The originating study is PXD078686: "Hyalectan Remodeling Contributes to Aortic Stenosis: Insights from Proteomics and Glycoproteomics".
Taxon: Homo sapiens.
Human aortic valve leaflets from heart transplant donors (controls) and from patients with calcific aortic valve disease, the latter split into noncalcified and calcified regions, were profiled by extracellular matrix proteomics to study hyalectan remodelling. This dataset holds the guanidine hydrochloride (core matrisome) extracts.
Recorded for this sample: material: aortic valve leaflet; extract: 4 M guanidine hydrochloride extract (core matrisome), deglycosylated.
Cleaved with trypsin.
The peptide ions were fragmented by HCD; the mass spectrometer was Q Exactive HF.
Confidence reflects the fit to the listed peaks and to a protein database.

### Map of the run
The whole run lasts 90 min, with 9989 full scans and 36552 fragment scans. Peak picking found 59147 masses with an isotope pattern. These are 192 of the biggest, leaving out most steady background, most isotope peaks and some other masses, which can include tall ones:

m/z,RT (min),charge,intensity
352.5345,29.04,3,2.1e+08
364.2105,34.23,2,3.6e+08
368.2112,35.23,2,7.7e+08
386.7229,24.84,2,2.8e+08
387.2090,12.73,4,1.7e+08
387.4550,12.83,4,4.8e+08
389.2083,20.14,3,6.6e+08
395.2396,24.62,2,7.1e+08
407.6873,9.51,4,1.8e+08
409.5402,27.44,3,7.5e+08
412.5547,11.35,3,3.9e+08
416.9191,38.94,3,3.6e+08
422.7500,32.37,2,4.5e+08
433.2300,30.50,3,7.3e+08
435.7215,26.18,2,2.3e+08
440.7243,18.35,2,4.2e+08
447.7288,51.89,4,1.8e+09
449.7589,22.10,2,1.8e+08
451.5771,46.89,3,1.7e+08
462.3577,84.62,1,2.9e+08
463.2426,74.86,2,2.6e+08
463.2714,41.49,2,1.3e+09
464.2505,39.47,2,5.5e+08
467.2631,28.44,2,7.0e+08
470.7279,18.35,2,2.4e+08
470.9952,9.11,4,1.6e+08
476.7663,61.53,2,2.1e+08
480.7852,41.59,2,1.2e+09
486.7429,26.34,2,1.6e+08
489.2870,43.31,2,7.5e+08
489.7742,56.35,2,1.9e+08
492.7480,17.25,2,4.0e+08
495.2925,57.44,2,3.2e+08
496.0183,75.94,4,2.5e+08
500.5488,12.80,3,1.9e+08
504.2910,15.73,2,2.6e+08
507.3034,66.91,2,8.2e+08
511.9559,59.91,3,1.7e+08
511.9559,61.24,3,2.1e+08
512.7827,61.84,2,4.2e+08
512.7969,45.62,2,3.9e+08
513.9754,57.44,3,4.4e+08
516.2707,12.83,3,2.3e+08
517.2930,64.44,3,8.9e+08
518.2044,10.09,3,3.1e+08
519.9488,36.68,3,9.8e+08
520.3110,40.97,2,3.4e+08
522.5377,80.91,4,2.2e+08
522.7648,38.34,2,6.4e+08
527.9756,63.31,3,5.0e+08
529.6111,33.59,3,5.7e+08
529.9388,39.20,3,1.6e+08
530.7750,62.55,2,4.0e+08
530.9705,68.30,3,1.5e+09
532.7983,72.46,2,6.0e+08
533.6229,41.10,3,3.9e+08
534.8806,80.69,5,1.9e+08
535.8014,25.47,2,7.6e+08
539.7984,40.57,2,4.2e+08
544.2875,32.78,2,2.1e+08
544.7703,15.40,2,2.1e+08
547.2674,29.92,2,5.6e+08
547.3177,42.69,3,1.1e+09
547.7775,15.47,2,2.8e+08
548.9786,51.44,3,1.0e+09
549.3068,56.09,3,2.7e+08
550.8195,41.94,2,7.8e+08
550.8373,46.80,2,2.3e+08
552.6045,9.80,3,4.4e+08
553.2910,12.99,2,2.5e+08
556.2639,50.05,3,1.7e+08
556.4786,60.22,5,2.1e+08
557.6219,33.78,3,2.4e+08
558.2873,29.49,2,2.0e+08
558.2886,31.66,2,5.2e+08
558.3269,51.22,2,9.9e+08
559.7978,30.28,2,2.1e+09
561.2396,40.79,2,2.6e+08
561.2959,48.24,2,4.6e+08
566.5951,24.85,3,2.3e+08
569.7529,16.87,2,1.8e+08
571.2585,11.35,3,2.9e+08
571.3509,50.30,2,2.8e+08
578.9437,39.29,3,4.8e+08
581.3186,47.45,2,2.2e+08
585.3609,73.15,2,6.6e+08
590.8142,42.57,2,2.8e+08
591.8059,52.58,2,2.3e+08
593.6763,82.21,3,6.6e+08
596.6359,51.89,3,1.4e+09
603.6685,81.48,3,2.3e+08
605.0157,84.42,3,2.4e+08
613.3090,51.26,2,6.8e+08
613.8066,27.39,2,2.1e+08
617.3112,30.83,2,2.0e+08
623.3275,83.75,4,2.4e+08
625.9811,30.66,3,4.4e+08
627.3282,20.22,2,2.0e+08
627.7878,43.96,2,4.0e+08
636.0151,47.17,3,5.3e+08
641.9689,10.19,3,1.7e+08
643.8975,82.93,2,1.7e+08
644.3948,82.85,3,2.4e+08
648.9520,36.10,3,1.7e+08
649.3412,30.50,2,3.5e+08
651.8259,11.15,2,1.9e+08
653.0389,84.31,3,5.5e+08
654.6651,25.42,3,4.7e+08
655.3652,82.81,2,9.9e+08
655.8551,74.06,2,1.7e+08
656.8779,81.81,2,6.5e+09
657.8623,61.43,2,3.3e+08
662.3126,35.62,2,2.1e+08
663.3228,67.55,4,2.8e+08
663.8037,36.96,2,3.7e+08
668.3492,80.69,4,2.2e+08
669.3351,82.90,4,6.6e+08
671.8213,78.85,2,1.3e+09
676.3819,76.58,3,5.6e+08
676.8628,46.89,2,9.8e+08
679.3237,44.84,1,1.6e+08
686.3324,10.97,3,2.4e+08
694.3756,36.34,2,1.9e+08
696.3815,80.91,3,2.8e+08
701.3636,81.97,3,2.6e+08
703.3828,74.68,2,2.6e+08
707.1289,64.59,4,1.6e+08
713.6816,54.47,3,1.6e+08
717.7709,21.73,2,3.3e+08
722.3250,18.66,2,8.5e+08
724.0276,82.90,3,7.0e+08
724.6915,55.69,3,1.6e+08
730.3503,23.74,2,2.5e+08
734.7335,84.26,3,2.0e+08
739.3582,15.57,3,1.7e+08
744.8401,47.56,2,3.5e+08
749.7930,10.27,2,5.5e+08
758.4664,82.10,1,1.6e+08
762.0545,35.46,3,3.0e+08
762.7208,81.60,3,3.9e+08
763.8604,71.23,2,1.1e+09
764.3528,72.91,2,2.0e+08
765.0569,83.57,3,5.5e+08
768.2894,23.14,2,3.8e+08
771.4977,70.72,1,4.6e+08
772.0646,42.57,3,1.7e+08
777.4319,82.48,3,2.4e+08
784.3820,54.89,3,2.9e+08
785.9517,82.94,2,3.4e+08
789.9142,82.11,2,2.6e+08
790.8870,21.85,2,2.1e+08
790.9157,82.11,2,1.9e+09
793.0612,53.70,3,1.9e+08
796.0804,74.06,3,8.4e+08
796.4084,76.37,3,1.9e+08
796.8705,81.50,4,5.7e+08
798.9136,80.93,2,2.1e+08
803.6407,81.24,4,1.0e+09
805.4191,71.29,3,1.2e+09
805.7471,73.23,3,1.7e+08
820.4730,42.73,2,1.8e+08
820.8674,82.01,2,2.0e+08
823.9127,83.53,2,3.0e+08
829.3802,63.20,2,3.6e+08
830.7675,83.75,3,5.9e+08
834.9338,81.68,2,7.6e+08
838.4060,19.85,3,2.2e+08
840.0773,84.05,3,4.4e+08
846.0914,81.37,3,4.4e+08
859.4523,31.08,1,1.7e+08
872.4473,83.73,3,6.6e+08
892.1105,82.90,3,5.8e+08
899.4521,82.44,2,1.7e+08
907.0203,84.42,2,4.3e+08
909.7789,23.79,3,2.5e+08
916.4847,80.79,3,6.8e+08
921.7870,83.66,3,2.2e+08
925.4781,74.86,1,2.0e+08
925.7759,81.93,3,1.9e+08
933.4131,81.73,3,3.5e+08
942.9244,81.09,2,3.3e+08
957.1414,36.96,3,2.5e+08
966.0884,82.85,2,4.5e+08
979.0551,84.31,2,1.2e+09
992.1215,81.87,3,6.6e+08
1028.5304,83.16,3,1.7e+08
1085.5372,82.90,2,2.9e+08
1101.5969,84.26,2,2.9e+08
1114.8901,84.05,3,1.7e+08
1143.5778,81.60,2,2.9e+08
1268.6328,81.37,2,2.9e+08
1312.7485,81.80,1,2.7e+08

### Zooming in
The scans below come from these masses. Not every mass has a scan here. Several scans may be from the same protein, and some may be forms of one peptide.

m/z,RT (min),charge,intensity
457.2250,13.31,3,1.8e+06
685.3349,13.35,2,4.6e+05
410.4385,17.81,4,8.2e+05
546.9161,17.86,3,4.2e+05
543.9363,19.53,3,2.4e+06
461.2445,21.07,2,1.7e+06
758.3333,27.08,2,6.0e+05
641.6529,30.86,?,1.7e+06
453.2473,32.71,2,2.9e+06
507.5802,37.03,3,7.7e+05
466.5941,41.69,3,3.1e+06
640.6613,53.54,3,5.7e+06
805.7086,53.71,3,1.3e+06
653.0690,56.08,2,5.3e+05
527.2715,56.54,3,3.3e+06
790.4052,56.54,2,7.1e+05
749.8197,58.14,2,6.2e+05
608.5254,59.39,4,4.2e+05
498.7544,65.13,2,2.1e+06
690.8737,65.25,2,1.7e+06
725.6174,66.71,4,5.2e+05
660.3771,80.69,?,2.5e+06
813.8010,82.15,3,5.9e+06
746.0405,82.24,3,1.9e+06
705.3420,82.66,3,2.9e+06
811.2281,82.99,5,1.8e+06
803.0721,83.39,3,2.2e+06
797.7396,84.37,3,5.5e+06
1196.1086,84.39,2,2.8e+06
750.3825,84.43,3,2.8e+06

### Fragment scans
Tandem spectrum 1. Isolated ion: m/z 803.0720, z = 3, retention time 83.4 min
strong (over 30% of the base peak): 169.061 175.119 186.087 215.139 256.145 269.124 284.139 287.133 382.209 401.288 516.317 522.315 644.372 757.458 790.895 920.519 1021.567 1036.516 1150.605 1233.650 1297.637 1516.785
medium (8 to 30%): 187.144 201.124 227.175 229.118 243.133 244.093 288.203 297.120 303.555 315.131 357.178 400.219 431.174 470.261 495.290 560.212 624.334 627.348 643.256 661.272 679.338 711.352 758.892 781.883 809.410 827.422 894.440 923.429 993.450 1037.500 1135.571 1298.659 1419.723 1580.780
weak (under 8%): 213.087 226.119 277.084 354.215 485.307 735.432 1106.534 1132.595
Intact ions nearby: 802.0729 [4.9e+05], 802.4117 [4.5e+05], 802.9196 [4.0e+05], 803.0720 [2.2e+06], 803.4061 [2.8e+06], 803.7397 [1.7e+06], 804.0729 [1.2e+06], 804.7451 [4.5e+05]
First choice: GQTLLEGQPWM[Oxidation]ETYLQDILR (confidence 0.99)
Source protein: Collagen alpha-6(VI) chain (COL6A6, A6NMZ7)
Fragment assignments: 175.119 [y1], 288.203 [y2], 401.288 [y3], 516.317 [y4], 644.372 [y5], 757.458 [y6], 920.519 [y7], 1021.567 [y8], 1150.605 [y9], 1297.637 [y10], 1580.780 [y12], 790.895 [y12++], 186.087 [b2], 287.133 [b3], 400.219 [b4], 827.422 [b8], 627.348 [y5-NH3], 1132.595 [y9-H2O], 1233.650 [y10-CH4SO], 1419.723 [y11-CH4SO], 1516.785 [y12-CH4SO], 758.892 [y12-CH4SO++], 781.883 [y12-H2O++], 169.061 [b2-NH3], 269.124 [b3-H2O], 382.209 [b4-H2O], 495.290 [b5-H2O], 624.334 [b6-H2O], 809.410 [b8-H2O], 187.144 [internal TL-CO], 201.124 [internal DI-CO], 215.139 [internal TL], 226.119 [internal QP], 227.175 [internal LL], 229.118 [internal DI], 243.133 [internal LE], 244.093 [internal QD], 256.145 [internal PW-CO], 277.084 [internal M[Oxidation]E], 284.139 [internal PW], 297.120 [internal EGQ-H2O], 315.131 [internal EGQ], 357.178 [internal LQD], 431.174 [internal PWM[Oxidation]], 470.261 [internal LQDI]

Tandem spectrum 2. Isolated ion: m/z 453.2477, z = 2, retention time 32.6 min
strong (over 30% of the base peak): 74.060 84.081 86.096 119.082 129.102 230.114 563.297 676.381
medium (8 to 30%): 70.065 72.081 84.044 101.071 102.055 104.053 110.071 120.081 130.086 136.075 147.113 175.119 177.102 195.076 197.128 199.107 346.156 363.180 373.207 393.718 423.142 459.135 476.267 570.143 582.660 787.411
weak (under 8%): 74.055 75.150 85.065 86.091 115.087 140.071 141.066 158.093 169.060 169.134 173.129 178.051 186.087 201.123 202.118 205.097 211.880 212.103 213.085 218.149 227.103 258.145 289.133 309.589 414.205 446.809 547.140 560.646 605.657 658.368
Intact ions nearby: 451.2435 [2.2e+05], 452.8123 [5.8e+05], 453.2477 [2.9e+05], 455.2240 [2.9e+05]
First choice: TQLSIGMR (confidence 0.99)
Source protein: Collagen alpha-6(VI) chain (COL6A6, A6NMZ7)
Fragment assignments: 175.119 [y1], 363.180 [y3], 476.267 [y4], 563.297 [y5], 676.381 [y6], 230.114 [b2], 158.093 [y1-NH3], 289.133 [y2-NH3], 346.156 [y3-NH3], 658.368 [y6-H2O], 787.411 [y7-NH3], 393.718 [y7-H2O++], 212.103 [b2-H2O], 213.085 [b2-NH3], 74.060 [a1], 202.118 [a2], 173.129 [internal LS-CO], 201.123 [internal LS], 258.145 [internal SIG], 84.044 [Q-NH3 immonium], 86.096 [L/I immonium], 101.071 [Q immonium], 104.053 [M immonium]

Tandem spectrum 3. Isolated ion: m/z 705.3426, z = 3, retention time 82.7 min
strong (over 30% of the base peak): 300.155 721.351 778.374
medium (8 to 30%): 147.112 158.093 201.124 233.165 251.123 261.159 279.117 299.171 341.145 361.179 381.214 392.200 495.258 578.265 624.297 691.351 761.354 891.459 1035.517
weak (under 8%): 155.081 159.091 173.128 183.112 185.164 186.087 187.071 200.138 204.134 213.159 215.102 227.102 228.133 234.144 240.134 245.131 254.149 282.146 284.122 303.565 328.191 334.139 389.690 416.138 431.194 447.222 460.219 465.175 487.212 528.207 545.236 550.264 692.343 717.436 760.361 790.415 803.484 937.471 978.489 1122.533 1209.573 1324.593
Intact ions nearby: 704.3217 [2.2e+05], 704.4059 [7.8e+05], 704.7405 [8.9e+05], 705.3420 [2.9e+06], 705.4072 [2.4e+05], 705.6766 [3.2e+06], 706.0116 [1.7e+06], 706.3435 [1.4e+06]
First choice: ADIMFLVDSSGSIGPENFSK (confidence 0.99)
Source protein: Collagen alpha-6(VI) chain (COL6A6, A6NMZ7)
Fragment assignments: 147.112 [y1], 234.144 [y2], 381.214 [y3], 495.258 [y4], 624.297 [y5], 721.351 [y6], 361.179 [y6++], 778.374 [y7], 389.690 [y7++], 891.459 [y8], 978.489 [y9], 1035.517 [y10], 1122.533 [y11], 1209.573 [y12], 1324.593 [y13], 187.071 [b2], 300.155 [b3], 431.194 [b4], 578.265 [b5], 691.351 [b6], 790.415 [b7], 760.361 [y7-H2O], 761.354 [y7-NH3], 282.146 [b3-H2O], 155.081 [internal GP], 173.128 [internal SI-CO], 183.112 [internal SI-H2O], 185.164 [internal LV-CO], 201.124 [internal SI], 213.159 [internal LV], 215.102 [internal VD], 227.102 [internal PE], 233.165 [internal FL-CO], 245.131 [internal IM], 251.123 [internal MF-CO], 261.159 [internal FL], 279.117 [internal MF], 284.122 [internal GPE], 341.145 [internal PEN], 392.200 [internal IMF]

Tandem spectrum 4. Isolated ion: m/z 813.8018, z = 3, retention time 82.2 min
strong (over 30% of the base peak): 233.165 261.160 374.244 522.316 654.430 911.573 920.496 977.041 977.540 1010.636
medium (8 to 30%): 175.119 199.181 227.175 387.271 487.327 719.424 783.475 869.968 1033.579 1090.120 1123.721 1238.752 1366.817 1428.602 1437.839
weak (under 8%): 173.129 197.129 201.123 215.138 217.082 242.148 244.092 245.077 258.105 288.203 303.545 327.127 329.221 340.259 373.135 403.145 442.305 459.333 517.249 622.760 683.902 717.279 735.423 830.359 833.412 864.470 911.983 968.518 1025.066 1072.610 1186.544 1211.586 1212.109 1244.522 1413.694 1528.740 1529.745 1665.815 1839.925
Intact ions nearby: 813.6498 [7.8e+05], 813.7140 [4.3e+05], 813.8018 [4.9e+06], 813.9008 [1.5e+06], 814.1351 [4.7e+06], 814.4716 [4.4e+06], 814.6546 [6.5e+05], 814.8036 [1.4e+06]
First choice: FLILITDGEAQDIVKEPAVVLR (confidence 0.99)
Source protein: Collagen alpha-6(VI) chain (COL6A6, A6NMZ7)
Fragment assignments: 175.119 [y1], 288.203 [y2], 387.271 [y3], 654.430 [y6], 783.475 [y7], 911.573 [y8], 1010.636 [y9], 1123.721 [y10], 1238.752 [y11], 1366.817 [y12], 683.902 [y12++], 1437.839 [y13], 719.424 [y13++], 869.968 [y16++], 920.496 [y17++], 977.041 [y18++], 1033.579 [y19++], 1090.120 [y20++], 261.160 [b2], 374.244 [b3], 487.327 [b4], 977.540 [b18++], 911.983 [y17-NH3++], 1025.066 [y19-NH3++], 968.518 [b18-H2O++], 233.165 [a2], 459.333 [a4], 197.129 [internal IT-H2O], 199.181 [internal LI-CO], 215.138 [internal IT], 217.082 [internal TD], 227.175 [internal LI], 244.092 [internal QD], 340.259 [internal LIL], 373.135 [internal DGEA], 403.145 [internal TDGE]

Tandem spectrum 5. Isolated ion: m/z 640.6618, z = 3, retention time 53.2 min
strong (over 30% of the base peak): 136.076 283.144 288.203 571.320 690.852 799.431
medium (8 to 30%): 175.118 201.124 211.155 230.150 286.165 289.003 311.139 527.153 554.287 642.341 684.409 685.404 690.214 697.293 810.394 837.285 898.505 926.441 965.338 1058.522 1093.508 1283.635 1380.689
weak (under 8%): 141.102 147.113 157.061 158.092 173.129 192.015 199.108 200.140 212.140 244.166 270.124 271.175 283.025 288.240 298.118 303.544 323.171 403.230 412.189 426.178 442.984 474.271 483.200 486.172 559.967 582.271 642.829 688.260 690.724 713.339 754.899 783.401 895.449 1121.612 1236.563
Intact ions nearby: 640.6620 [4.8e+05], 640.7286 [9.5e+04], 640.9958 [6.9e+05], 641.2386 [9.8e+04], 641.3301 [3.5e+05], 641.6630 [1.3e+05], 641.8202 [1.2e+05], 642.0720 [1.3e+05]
First choice: FYTKPPQC[Carbamidomethyl]VDIPADLR (confidence 0.99)
Source protein: Secreted frizzled-related protein 1 (SFRP1, Q8N474)
Fragment assignments: 175.118 [y1], 288.203 [y2], 403.230 [y3], 474.271 [y4], 571.320 [y5], 286.165 [y5++], 684.409 [y6], 799.431 [y7], 898.505 [y8], 1058.522 [y9], 1283.635 [y11], 1380.689 [y12], 690.852 [y12++], 754.899 [y13++], 311.139 [b2], 412.189 [b3], 1236.563 [b10], 158.092 [y1-NH3], 271.175 [y2-NH3], 554.287 [y5-NH3], 283.144 [a2], 212.140 [internal TK-H2O], 230.150 [internal TK], 323.171 [internal PPQ], 483.200 [internal PPQC[Carbamidomethyl]], 582.271 [internal PPQC[Carbamidomethyl]V], 697.293 [internal PPQC[Carbamidomethyl]VD], 136.076 [Y immonium]

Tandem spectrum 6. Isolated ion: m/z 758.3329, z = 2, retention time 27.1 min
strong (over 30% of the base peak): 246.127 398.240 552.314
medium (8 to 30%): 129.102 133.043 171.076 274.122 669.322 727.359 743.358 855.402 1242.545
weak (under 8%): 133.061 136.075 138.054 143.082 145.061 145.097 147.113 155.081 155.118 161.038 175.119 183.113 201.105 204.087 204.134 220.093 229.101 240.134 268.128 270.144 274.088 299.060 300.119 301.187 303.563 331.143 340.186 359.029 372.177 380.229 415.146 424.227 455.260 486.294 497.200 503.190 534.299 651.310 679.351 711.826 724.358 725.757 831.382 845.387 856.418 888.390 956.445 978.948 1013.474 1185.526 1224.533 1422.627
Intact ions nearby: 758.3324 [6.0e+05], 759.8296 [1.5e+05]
First choice: C[Carbamidomethyl]IGGDGTMGDPGPPGK (confidence 0.99)
Source protein: Collagen alpha-6(VI) chain (COL6A6, A6NMZ7)
Fragment assignments: 147.113 [y1], 204.134 [y2], 301.187 [y3], 398.240 [y4], 455.260 [y5], 552.314 [y6], 724.358 [y8], 855.402 [y9], 956.445 [y10], 1013.474 [y11], 1185.526 [y13], 1242.545 [y14], 274.122 [b2], 331.143 [b3], 503.190 [b5], 129.102 [y1-H2O], 380.229 [y4-H2O], 1224.533 [y14-H2O], 133.043 [a1], 246.127 [a2], 155.081 [internal PG]

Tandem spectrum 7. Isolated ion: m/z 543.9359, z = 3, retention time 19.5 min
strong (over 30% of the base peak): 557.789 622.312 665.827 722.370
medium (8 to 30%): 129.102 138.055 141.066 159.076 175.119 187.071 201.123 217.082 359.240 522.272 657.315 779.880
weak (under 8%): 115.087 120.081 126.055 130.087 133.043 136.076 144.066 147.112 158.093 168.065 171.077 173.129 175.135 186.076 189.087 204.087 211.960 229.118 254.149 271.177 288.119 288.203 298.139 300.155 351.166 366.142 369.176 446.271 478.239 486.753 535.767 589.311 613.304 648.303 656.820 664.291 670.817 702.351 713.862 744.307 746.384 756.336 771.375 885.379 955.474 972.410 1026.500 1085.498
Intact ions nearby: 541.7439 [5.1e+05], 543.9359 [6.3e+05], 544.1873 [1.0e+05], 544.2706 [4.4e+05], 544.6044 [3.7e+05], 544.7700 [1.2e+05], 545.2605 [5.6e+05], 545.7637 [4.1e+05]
First choice: ADLSEAANRNNDALR (confidence 0.99)
Source protein: Vimentin (VIM, P08670)
Fragment assignments: 175.119 [y1], 288.203 [y2], 359.240 [y3], 702.351 [y6], 486.753 [y8++], 522.272 [y9++], 557.789 [y10++], 622.312 [y11++], 665.827 [y12++], 722.370 [y13++], 779.880 [y14++], 187.071 [b2], 300.155 [b3], 158.093 [y1-NH3], 271.177 [y2-NH3], 955.474 [y8-NH3], 478.239 [y8-NH3++], 1026.500 [y9-NH3], 613.304 [y11-H2O++], 656.820 [y12-H2O++], 657.315 [y12-NH3++], 713.862 [y13-NH3++], 771.375 [y14-NH3++], 369.176 [b4-H2O], 159.076 [a2], 173.129 [internal LS-CO], 189.087 [internal SE-CO], 201.123 [internal LS], 217.082 [internal SE], 229.118 [internal DL], 288.119 [internal SEA]

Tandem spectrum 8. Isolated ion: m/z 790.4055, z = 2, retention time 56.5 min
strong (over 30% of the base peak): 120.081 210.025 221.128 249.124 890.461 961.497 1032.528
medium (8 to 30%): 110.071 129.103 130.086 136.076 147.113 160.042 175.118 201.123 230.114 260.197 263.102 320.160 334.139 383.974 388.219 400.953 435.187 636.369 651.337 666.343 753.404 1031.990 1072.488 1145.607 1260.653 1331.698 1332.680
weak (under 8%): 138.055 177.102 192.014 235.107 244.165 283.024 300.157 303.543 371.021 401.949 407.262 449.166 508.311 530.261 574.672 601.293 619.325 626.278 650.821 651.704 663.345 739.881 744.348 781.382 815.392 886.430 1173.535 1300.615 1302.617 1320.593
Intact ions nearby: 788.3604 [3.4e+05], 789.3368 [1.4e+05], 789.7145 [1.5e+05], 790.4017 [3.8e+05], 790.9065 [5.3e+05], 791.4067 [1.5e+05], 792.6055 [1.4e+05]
First choice: TFADLAAHN[Deamidated]QTFLK via the M+2 peak (confidence 0.85)
Source protein: Collagen alpha-6(VI) chain (COL6A6, A6NMZ7)
Fragment assignments: 147.113 [y1], 260.197 [y2], 407.262 [y3], 508.311 [y4], 636.369 [y5], 249.124 [b2], 320.160 [b3], 435.187 [b4], 129.103 [y1-H2O], 130.086 [y1-NH3], 530.261 [b5-H2O], 601.293 [b6-H2O], 221.128 [a2], 300.157 [internal ADL], 334.139 [internal FAD], 110.071 [H immonium], 120.081 [F immonium]

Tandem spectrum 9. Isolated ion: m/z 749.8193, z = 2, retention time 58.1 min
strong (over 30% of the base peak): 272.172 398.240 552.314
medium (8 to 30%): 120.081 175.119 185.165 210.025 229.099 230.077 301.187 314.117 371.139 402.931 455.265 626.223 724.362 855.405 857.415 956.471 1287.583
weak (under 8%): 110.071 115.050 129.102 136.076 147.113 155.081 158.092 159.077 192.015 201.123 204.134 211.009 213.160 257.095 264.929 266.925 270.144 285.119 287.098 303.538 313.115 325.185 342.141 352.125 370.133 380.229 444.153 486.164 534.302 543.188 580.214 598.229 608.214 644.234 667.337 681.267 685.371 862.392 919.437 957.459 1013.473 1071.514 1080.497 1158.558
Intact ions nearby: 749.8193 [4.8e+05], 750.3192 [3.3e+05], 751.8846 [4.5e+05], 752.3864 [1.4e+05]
Compared with scan 6, the neutral mass is about 17.03 Da lighter. Recurring here: that scan's y2, y3, y4, y5, y6, y8, y9 and y11. Moved by the same mass: that scan's b2 to 257.095, b3 to 314.117, b5 to 486.164.
First choice: C[Pyro-carbamidomethyl]IGGDGTMGDPGPPGK (confidence 0.75)
Source protein: Collagen alpha-6(VI) chain (COL6A6, A6NMZ7), if the peptide is right
Fragment assignments: 147.113 [y1], 204.134 [y2], 301.187 [y3], 398.240 [y4], 455.265 [y5], 552.314 [y6], 667.337 [y7], 724.362 [y8], 855.405 [y9], 1013.473 [y11], 257.095 [b2], 314.117 [b3], 371.139 [b4], 486.164 [b5], 543.188 [b6], 644.234 [b7], 129.102 [y1-H2O], 380.229 [y4-H2O], 626.223 [b7-H2O], 229.099 [a2], 115.050 [internal GG], 155.081 [internal PG], 159.077 [internal GT], 230.077 [internal GGD], 287.098 [internal GGDG]

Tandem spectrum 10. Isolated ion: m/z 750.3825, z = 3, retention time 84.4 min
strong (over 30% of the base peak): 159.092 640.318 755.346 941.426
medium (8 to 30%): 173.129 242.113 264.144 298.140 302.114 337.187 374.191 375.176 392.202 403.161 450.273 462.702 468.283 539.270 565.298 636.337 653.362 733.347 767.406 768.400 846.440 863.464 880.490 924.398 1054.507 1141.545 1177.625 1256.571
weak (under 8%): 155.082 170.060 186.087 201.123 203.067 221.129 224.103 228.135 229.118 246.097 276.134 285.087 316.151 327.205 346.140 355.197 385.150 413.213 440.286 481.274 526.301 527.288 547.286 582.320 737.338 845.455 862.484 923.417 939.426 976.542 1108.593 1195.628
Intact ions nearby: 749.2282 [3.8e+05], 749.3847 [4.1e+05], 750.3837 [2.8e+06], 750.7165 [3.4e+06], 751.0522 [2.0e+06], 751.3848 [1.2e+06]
First choice: GPSLLNANLLDSLWDTFQN[Deamidated]K via the M+2 peak (confidence 0.75); else GPSLLNANLLDSLWDTFQ[Deamidated]NK via the M+2 peak (confidence 0.15)
Source protein: Collagen alpha-6(VI) chain (COL6A6, A6NMZ7)
Fragment assignments under the best match: 939.426 [y7], 155.082 [b2], 242.113 [b3], 355.197 [b4], 468.283 [b5], 582.320 [b6], 653.362 [b7], 767.406 [b8], 880.490 [b9], 1108.593 [b11], 1195.628 [b12], 224.103 [b3-H2O], 337.187 [b4-H2O], 450.273 [b5-H2O], 565.298 [b6-NH3], 636.337 [b7-NH3], 862.484 [b9-H2O], 863.464 [b9-NH3], 976.542 [b10-NH3], 1177.625 [b12-H2O], 327.205 [a4], 440.286 [a5], 298.140 [internal LDS-H2O], 316.151 [internal LDS], 385.150 [internal WDT-H2O], 403.161 [internal WDT], 413.213 [internal LNAN], 159.092 [W immonium]

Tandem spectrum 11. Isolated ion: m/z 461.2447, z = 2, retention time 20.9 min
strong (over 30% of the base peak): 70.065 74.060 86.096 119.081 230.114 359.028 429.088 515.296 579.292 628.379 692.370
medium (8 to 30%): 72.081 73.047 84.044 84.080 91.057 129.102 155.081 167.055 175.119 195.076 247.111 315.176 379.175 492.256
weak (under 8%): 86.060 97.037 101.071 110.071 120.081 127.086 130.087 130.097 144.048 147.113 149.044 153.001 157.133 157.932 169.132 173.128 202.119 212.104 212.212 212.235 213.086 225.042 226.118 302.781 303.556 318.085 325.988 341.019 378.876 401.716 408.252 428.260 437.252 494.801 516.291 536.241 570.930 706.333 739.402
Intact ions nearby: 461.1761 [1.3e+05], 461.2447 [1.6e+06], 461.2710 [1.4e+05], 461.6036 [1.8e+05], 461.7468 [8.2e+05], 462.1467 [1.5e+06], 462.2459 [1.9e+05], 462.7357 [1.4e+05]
Relative to scan 2, this peptide measures about 15.99 Da heavier. Shared peaks include that scan's b2 and y1. Moved by the same mass: scan 2's y3 to 379.175, y4 to 492.256, y5 to 579.292, y6 to 692.370.
First choice: TQLSIGM[Oxidation]R (confidence 0.99)
Source protein: Collagen alpha-6(VI) chain (COL6A6, A6NMZ7)
Fragment assignments: 175.119 [y1], 379.175 [y3], 492.256 [y4], 579.292 [y5], 692.370 [y6], 230.114 [b2], 315.176 [y3-CH4SO], 428.260 [y4-CH4SO], 515.296 [y5-CH4SO], 628.379 [y6-CH4SO], 401.716 [y7-H2O++], 212.104 [b2-H2O], 213.086 [b2-NH3], 74.060 [a1], 202.119 [a2], 84.044 [Q-NH3 immonium], 86.096 [L/I immonium], 101.071 [Q immonium]

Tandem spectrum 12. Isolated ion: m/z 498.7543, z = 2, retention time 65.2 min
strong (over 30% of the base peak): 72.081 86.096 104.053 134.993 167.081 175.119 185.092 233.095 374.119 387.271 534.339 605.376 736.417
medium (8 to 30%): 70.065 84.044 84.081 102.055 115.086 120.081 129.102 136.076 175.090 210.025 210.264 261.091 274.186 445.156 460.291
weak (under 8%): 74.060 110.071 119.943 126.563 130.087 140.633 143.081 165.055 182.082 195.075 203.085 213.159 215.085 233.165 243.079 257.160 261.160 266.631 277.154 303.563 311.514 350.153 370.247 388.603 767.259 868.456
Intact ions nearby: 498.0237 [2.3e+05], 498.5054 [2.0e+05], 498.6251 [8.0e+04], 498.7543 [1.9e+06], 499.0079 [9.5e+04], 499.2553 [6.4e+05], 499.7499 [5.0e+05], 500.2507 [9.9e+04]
First choice: EMMAFLVR (confidence 0.99)
Source protein: Collagen alpha-6(VI) chain (COL6A6, A6NMZ7)
Fragment assignments: 175.119 [y1], 274.186 [y2], 387.271 [y3], 534.339 [y4], 605.376 [y5], 736.417 [y6], 261.091 [b2], 257.160 [y2-NH3], 370.247 [y3-NH3], 243.079 [b2-H2O], 374.119 [b3-H2O], 445.156 [b4-H2O], 102.055 [a1], 233.095 [a2], 175.090 [internal MA-CO], 203.085 [internal MA], 213.159 [internal LV], 233.165 [internal FL-CO], 261.160 [internal FL], 350.153 [internal MAF], 72.081 [V immonium], 84.044 [E-H2O immonium], 86.096 [L/I immonium], 104.053 [M immonium], 120.081 [F immonium]

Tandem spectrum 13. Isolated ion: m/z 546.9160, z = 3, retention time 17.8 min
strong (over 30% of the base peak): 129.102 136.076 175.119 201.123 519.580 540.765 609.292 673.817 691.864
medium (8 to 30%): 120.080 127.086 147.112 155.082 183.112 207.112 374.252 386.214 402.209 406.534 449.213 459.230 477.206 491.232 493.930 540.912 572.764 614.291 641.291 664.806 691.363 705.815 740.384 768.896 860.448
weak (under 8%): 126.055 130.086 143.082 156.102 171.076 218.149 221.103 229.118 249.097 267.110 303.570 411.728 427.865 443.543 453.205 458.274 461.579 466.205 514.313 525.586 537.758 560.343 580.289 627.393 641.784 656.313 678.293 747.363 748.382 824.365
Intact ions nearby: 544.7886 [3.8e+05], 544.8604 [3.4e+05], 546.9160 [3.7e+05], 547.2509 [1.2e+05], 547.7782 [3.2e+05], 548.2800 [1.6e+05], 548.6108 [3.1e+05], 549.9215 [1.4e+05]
First choice: EVEHYFRPDM[Oxidation]GSR (confidence 0.99)
Source protein: Collagen alpha-6(VI) chain (COL6A6, A6NMZ7)
Fragment assignments: 175.119 [y1], 466.205 [y4], 678.293 [y6], 491.232 [y8++], 572.764 [y9++], 641.291 [y10++], 427.865 [y10+++], 705.815 [y11++], 229.118 [b2], 402.209 [y4-CH4SO], 614.291 [y6-CH4SO], 459.230 [y8-CH4SO++], 540.765 [y9-CH4SO++], 609.292 [y10-CH4SO++], 673.817 [y11-CH4SO++], 477.206 [b4-H2O], 201.123 [a2], 525.586 [prec-CH4SO+++], 540.912 [prec-H2O+++], 120.080 [F immonium], 136.076 [Y immonium]

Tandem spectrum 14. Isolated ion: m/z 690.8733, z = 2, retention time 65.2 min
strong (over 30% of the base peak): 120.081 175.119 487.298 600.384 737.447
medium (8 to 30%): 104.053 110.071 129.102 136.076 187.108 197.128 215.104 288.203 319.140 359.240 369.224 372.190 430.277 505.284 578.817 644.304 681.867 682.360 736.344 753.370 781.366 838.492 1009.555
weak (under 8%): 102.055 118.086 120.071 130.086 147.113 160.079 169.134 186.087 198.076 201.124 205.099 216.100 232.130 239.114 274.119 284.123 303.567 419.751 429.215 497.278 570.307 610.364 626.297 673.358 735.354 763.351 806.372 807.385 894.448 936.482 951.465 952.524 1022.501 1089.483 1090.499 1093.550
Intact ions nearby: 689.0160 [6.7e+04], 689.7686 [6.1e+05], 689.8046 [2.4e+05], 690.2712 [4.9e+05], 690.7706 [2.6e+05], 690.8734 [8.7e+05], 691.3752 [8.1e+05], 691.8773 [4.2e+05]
First choice: [Gln->pyro-Glu]-QIFGNTHIGAALR (confidence 0.99)
Source protein: Collagen alpha-6(VI) chain (COL6A6, A6NMZ7)
Fragment assignments: 175.119 [y1], 288.203 [y2], 359.240 [y3], 430.277 [y4], 487.298 [y5], 600.384 [y6], 737.447 [y7], 369.224 [y7++], 838.492 [y8], 419.751 [y8++], 952.524 [y9], 1009.555 [y10], 505.284 [y10++], 578.817 [y11++], 372.190 [b3], 429.215 [b4], 644.304 [b6], 781.366 [b7], 894.448 [b8], 951.465 [b9], 1022.501 [b10], 1093.550 [b11], 570.307 [y11-NH3++], 626.297 [b6-H2O], 763.351 [b7-H2O], 197.128 [a2], 753.370 [a7], 681.867 [prec-H2O++], 682.360 [prec-NH3++], 205.099 [internal FG], 216.100 [internal NT], 239.114 [internal TH], 319.140 [internal FGN], 110.071 [H immonium], 120.081 [F immonium]

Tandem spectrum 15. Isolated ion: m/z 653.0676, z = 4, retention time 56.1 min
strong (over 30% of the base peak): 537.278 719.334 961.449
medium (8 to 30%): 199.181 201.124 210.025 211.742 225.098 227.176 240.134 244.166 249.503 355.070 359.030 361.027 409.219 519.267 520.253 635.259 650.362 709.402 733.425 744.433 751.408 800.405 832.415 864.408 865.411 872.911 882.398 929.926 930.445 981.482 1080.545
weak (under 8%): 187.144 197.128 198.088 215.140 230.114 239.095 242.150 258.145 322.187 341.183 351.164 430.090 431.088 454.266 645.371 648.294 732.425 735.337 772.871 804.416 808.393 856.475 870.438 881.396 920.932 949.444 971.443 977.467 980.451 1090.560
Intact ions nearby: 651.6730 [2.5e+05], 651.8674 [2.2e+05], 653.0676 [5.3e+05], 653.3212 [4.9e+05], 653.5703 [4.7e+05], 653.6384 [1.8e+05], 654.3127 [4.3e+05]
First choice: EKLQ[Deamidated]EEMLQREEAENTLQSFR (confidence 0.40); else EKLQEEMLQ[Deamidated]REEAENTLQSFR (confidence 0.40)
The peaks do not settle the modification site.
Source protein: Vimentin (VIM, P08670), if the peptide is right
Fragment assignments under the best match: 322.187 [y2], 409.219 [y3], 537.278 [y4], 650.362 [y5], 751.408 [y6], 258.145 [b2], 772.871 [b12++], 808.393 [b13++], 872.911 [b14++], 929.926 [b15++], 980.451 [b16++], 519.267 [y4-H2O], 520.253 [y4-NH3], 977.467 [y8-NH3], 240.134 [b2-H2O], 920.932 [b15-H2O++], 971.443 [b16-H2O++]

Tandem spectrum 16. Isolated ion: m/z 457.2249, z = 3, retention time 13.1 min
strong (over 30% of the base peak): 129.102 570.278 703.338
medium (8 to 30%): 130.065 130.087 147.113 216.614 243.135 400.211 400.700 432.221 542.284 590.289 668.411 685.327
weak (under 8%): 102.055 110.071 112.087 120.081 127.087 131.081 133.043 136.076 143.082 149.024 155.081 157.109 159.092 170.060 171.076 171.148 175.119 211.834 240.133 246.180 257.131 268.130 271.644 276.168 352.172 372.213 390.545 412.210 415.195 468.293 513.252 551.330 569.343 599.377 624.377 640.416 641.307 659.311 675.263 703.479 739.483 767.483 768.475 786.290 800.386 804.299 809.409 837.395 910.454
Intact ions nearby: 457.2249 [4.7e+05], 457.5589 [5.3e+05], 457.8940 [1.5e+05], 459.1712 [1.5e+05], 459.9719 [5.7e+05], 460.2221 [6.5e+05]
First choice: RGWP[Oxidation]GPP[Oxidation]GTP[Oxidation]GSR (confidence 0.75)
Source protein: Collagen alpha-6(VI) chain (COL6A6, A6NMZ7), if the peptide is right
Fragment assignments: 175.119 [y1], 432.221 [y4], 216.614 [y4++], 590.289 [y6], 703.338 [y7], 352.172 [y7++], 800.386 [y8], 400.700 [y8++], 400.211 [b3], 513.252 [b4], 257.131 [b4++], 570.278 [b5], 837.395 [b8], 157.109 [y1-H2O], 415.195 [y4-NH3], 685.327 [y7-H2O], 372.213 [a3], 542.284 [a5], 809.409 [a8], 127.087 [internal GP-CO], 143.082 [internal P[Oxidation]G-CO], 155.081 [internal GP], 171.076 [internal P[Oxidation]G], 268.130 [internal P[Oxidation]GP], 112.087 [R-NH3 immonium], 159.092 [W immonium]

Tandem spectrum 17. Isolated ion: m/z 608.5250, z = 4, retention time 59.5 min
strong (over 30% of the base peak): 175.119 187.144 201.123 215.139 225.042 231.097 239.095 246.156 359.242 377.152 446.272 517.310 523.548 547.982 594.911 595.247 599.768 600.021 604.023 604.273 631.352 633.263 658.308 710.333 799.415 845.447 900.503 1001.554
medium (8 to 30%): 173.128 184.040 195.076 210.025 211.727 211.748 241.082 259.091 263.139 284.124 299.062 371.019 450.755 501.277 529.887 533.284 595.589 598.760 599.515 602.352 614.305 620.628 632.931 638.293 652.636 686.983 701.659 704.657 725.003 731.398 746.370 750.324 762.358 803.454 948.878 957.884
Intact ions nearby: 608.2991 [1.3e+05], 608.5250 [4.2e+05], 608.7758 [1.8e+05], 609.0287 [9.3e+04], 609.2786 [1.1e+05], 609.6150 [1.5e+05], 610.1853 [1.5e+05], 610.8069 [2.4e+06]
First choice: EEAENTLQSFRQDVDNASLAR with a calcium ion in place of two protons (+37.947 Da); the site is not settled (confidence 0.40)
Source protein: Vimentin (VIM, P08670), if the peptide is right
Fragment assignments: 175.119 [y1], 246.156 [y2], 359.242 [y3], 446.272 [y4], 517.310 [y5], 631.352 [y6], 845.447 [y8], 725.003 [y19+++], 259.091 [b2], 957.884 [b16++], 614.305 [y11-NH3++], 241.082 [b2-H2O], 948.878 [b16-H2O++], 231.097 [a2], 604.023 [prec-H2O++++], 604.273 [prec-NH3++++]

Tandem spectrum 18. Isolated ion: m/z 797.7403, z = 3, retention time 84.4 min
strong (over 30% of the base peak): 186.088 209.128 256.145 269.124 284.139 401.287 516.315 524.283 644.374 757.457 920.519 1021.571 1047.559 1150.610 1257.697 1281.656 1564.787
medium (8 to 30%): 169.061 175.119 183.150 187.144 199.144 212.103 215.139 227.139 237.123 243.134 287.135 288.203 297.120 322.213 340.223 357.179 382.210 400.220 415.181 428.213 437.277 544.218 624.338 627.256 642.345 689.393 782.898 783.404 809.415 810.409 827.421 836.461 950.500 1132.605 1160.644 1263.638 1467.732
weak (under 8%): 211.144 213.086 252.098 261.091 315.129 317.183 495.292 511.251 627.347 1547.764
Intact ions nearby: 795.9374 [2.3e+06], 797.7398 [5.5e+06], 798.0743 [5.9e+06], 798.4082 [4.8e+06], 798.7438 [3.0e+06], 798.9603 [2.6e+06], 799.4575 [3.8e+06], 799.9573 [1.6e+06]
Against scan 1, the neutral mass is about 16.00 Da lighter. Shared peaks include scan 1's y2, y3, y4, y5, y6, y7, y8 and y9. Moved by the same mass, divided by the ion's charge: scan 1's y10 to 1281.656, y12 to 1564.787, y12++ to 782.898.
First choice: GQTLLEGQPWMETYLQDILR (confidence 0.99)
Source protein: Collagen alpha-6(VI) chain (COL6A6, A6NMZ7)
Fragment assignments: 175.119 [y1], 288.203 [y2], 401.287 [y3], 516.315 [y4], 644.374 [y5], 757.457 [y6], 920.519 [y7], 1021.571 [y8], 1150.610 [y9], 1281.656 [y10], 1467.732 [y11], 1564.787 [y12], 782.898 [y12++], 186.088 [b2], 287.135 [b3], 400.220 [b4], 642.345 [b6], 827.421 [b8], 627.347 [y5-NH3], 1132.605 [y9-H2O], 1263.638 [y10-H2O], 1547.764 [y12-NH3], 169.061 [b2-NH3], 269.124 [b3-H2O], 382.210 [b4-H2O], 495.292 [b5-H2O], 624.338 [b6-H2O], 809.415 [b8-H2O], 810.409 [b8-NH3], 187.144 [internal TL-CO], 215.139 [internal TL], 243.134 [internal LE], 256.145 [internal PW-CO], 261.091 [internal ME], 284.139 [internal PW], 297.120 [internal EGQ-H2O], 315.129 [internal EGQ], 357.179 [internal LQD], 415.181 [internal PWM], 428.213 [internal LEGQ], 783.404 [y12++ M+1]

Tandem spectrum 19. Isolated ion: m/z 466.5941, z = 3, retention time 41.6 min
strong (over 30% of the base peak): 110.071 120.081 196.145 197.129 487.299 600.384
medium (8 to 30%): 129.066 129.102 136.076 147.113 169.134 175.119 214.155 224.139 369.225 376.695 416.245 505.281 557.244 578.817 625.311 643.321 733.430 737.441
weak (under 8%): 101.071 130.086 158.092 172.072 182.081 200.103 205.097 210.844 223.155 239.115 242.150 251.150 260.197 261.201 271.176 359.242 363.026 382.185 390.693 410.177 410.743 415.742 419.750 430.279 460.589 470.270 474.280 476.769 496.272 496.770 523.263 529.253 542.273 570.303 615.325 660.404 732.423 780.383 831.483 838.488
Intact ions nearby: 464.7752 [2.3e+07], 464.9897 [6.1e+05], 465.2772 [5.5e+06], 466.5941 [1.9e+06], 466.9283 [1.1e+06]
Against scan 14, the neutral mass is about 17.03 Da heavier. The peaks in common include scan 14's y5, y6, y7, y7++, y8, y8++, y10++ and y11++.
First choice: QIFGNTHIGAALR (confidence 0.99)
Source protein: Collagen alpha-6(VI) chain (COL6A6, A6NMZ7)
Fragment assignments: 175.119 [y1], 359.242 [y3], 430.279 [y4], 487.299 [y5], 600.384 [y6], 737.441 [y7], 369.225 [y7++], 838.488 [y8], 419.750 [y8++], 476.769 [y9++], 505.281 [y10++], 578.817 [y11++], 242.150 [b2], 158.092 [y1-NH3], 271.176 [y2-NH3], 470.270 [y5-NH3], 410.743 [y8-H2O++], 496.272 [y10-H2O++], 496.770 [y10-NH3++], 570.303 [y11-NH3++], 224.139 [b2-H2O], 542.273 [b5-H2O], 643.321 [b6-H2O], 780.383 [b7-H2O], 390.693 [b7-H2O++], 101.071 [a1], 214.155 [a2], 460.589 [prec-H2O+++], 129.066 [internal GA], 172.072 [internal GN], 200.103 [internal GAA], 205.097 [internal FG], 223.155 [internal HI-CO], 239.115 [internal TH], 251.150 [internal HI], 410.177 [internal GNTH], 110.071 [H immonium], 120.081 [F immonium]

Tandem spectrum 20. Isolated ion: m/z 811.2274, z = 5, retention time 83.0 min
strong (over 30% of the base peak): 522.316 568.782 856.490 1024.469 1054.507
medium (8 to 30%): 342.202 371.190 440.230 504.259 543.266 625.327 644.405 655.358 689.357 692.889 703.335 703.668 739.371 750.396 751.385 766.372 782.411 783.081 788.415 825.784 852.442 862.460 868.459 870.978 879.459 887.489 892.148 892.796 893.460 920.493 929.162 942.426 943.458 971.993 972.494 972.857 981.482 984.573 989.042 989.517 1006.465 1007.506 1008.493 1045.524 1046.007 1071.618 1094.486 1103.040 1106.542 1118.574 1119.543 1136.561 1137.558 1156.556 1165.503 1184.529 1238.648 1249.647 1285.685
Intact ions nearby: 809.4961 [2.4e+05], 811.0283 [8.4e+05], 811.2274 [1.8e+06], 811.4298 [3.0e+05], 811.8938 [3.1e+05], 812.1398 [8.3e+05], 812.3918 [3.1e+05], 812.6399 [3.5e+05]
First choice: KLHEEEIQELQAQIQEQHVQIDVDVSKPDLTAALR via the M+1 peak (confidence 0.80)
Source protein: Vimentin (VIM, P08670), if the peptide is right
Fragment assignments: 644.405 [y6], 856.490 [y8], 984.573 [y9], 1071.618 [y10], 692.889 [y13++], 750.396 [y14++], 870.978 [y16++], 989.042 [y18++], 825.784 [y22+++], 868.459 [y23+++], 892.148 [y24+++], 766.372 [b6], 879.459 [b7], 440.230 [b7++], 1007.506 [b8], 504.259 [b8++], 1136.561 [b9], 568.782 [b9++], 1249.647 [b10], 625.327 [b10++], 689.357 [b11++], 1106.542 [b18++], 862.460 [y16-NH3++], 989.517 [b8-H2O], 1119.543 [b9-NH3], 371.190 [internal EIQ], 1137.558 [b9 M+1]

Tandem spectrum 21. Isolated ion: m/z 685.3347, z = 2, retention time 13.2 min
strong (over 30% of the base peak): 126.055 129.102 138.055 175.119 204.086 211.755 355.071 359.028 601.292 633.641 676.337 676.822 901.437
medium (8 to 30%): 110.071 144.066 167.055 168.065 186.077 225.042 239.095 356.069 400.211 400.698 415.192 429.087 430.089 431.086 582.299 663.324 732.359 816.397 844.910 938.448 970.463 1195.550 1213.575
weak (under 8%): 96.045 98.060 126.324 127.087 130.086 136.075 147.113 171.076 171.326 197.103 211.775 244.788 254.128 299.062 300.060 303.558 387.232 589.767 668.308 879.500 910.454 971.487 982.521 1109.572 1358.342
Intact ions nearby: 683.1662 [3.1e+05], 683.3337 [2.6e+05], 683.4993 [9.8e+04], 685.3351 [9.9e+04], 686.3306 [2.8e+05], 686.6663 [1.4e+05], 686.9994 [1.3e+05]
First choice: RGWP[Oxidation]GPP[Oxidation]GTP[Oxidation]GSR (confidence 0.35)
Source protein: Collagen alpha-6(VI) chain (COL6A6, A6NMZ7), if the peptide is right
Fragment assignments: 175.119 [y1], 400.698 [y8++], 970.463 [y10], 400.211 [b3], 938.448 [b9], 1195.550 [b12], 415.192 [y4-NH3], 197.103 [b2-NH3], 589.767 [b12-NH3++], 910.454 [a9], 676.822 [prec-NH3++]

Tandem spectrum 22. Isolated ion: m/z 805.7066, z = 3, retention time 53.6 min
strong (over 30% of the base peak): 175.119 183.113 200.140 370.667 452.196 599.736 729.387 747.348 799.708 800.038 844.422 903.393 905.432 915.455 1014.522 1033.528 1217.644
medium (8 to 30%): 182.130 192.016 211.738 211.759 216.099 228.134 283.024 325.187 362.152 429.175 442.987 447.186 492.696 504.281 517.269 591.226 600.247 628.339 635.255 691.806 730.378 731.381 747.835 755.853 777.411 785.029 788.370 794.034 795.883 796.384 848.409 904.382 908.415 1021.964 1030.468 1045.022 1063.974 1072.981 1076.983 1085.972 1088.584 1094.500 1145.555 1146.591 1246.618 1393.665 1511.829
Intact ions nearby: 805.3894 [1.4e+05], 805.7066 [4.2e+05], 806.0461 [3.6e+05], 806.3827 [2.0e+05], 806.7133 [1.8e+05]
First choice: QVQSLTC[Carbamidomethyl]EVDALKGTNESLER with a calcium ion in place of two protons (+37.947 Da) (unlocalised) (confidence 0.40)
Source protein: Vimentin (VIM, P08670), if the peptide is right
Fragment assignments: 175.119 [y1], 504.281 [y4], 848.409 [y7], 905.432 [y8], 1033.528 [y9], 517.269 [y9++], 1217.644 [y11], 1030.468 [y18++], 1094.500 [y19++], 228.134 [b2], 755.853 [b13++], 1021.964 [y18-NH3++], 1085.972 [y19-NH3++], 200.140 [a2], 799.708 [prec-H2O+++], 800.038 [prec-NH3+++]

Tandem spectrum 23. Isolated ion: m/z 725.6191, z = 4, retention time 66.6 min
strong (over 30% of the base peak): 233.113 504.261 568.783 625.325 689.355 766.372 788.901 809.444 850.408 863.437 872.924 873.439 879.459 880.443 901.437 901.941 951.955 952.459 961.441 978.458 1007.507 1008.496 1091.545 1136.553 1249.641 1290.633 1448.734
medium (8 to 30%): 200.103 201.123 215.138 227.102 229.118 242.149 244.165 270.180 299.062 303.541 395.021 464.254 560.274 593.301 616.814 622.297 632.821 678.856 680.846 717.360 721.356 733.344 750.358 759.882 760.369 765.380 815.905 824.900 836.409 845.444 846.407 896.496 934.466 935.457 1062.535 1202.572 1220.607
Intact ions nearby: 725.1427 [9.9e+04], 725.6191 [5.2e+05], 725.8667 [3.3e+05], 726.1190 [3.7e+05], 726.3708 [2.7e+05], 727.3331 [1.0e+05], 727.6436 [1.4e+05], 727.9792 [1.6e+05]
First choice: KLHEEEIQELQAQIQEQHVQIDVD (confidence 0.90)
Source protein: Vimentin (VIM, P08670)
Fragment assignments: 233.113 [y2], 766.372 [b6], 879.459 [b7], 1007.507 [b8], 504.261 [b8++], 1136.553 [b9], 568.783 [b9++], 1249.641 [b10], 625.325 [b10++], 689.355 [b11++], 1448.734 [b12], 788.901 [b13++], 845.444 [b14++], 935.457 [y8-H2O], 717.360 [y12-H2O++], 873.439 [y15-H2O++], 560.274 [b9-NH3++], 616.814 [b10-NH3++], 680.846 [b11-NH3++], 721.356 [prec-NH3++++], 200.103 [internal QA], 201.123 [internal ID-CO], 229.118 [internal ID], 242.149 [internal IQ]

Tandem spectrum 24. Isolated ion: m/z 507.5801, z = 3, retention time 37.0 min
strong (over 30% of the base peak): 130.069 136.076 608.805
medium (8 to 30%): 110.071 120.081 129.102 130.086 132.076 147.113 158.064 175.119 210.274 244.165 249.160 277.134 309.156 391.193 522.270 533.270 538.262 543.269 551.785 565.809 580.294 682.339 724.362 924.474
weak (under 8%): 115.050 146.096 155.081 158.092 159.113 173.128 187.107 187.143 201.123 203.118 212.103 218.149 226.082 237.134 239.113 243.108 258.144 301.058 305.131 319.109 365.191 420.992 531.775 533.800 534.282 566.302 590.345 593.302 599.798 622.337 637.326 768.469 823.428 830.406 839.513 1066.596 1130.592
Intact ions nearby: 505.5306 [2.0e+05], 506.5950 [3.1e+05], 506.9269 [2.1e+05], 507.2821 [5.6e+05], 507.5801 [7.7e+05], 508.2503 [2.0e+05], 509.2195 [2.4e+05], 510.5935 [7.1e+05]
First choice: [Delta:H(2)C(2)]-MFGGPGTASRPSSSR (confidence 0.85)
Source protein: Vimentin (VIM, P08670)
Fragment assignments: 175.119 [y1], 533.270 [y5], 551.785 [y11++], 580.294 [y12++], 608.805 [y13++], 682.339 [y14++], 158.064 [b1], 305.131 [b2], 543.269 [b11++], 158.092 [y1-NH3], 830.406 [y8-NH3], 599.798 [y13-H2O++], 130.069 [a1], 277.134 [a2], 115.050 [internal GG], 155.081 [internal GP], 212.103 [internal GGP], 120.081 [F immonium]

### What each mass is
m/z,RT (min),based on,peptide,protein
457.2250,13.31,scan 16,RGWP[Oxidation]GPP[Oxidation]GTP[Oxidation]GSR (uncertain),"COL6A6, if the peptide is right"
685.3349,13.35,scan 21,RGWP[Oxidation]GPP[Oxidation]GTP[Oxidation]GSR (only a guess),"COL6A6, if the peptide is right"
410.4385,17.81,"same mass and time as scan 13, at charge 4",EVEHYFRPDM[Oxidation]GSR,COL6A6
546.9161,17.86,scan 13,EVEHYFRPDM[Oxidation]GSR,COL6A6
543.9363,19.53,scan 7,ADLSEAANRNNDALR,VIM
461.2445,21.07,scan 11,TQLSIGM[Oxidation]R,COL6A6
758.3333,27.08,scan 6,C[Carbamidomethyl]IGGDGTMGDPGPPGK,COL6A6
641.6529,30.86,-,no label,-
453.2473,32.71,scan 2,TQLSIGMR,COL6A6
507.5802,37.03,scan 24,[Delta:H(2)C(2)]-MFGGPGTASRPSSSR,VIM
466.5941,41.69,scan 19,QIFGNTHIGAALR,COL6A6
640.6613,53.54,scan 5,FYTKPPQC[Carbamidomethyl]VDIPADLR,SFRP1
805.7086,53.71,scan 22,QVQSLTC[Carbamidomethyl]EVDALKGTNESLER with a calcium ion in place of two protons (+37.947 Da) (unlocalised) (only a guess),"VIM, if the peptide is right"
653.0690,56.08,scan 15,EKLQ[Deamidated]EEMLQREEAENTLQSFR (only a guess),"VIM, if the peptide is right"
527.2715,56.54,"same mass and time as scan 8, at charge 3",TFADLAAHN[Deamidated]QTFLK via the M+2 peak,COL6A6
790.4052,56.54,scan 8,TFADLAAHN[Deamidated]QTFLK via the M+2 peak,COL6A6
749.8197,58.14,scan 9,C[Pyro-carbamidomethyl]IGGDGTMGDPGPPGK (uncertain),"COL6A6, if the peptide is right"
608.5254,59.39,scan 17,EEAENTLQSFRQDVDNASLAR + a calcium ion in place of two protons (+37.947 Da) (site open) (only a guess),"VIM, if the peptide is right"
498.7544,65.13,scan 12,EMMAFLVR,COL6A6
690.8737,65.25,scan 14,[Gln->pyro-Glu]-QIFGNTHIGAALR,COL6A6
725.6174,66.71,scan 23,KLHEEEIQELQAQIQEQHVQIDVD,VIM
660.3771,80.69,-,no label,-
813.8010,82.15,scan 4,FLILITDGEAQDIVKEPAVVLR,COL6A6
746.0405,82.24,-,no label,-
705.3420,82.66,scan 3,ADIMFLVDSSGSIGPENFSK,COL6A6
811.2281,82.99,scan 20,KLHEEEIQELQAQIQEQHVQIDVDVSKPDLTAALR via the M+1 peak (uncertain),"VIM, if the peptide is right"
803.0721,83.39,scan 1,GQTLLEGQPWM[Oxidation]ETYLQDILR,COL6A6
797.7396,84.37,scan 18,GQTLLEGQPWMETYLQDILR,COL6A6
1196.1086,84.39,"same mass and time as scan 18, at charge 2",GQTLLEGQPWMETYLQDILR,COL6A6
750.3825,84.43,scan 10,GPSLLNANLLDSLWDTFQN[Deamidated]K via the M+2 peak (uncertain),COL6A6

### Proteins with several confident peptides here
- Scans 1, 2, 3, 4, 6, 8, 10, 11, 12, 13, 14, 18 and 19: 10 peptides of Collagen alpha-6(VI) chain (COL6A6, A6NMZ7). These scans cover residues 392-405, 621-640, 725-746, 1072-1097, 1200-1219, 1272-1291, 1358-1365, 1390-1405 and 1778-1785 of its 2263 residues. Scans 9, 16 and 21 may belong here too.
- Scans 7, 23 and 24: 3 peptides of Vimentin (VIM, P08670). These scans cover residues 14-28, 236-259 and 296-310 of its 466 residues. Scans 15, 17, 20 and 22 may belong here too.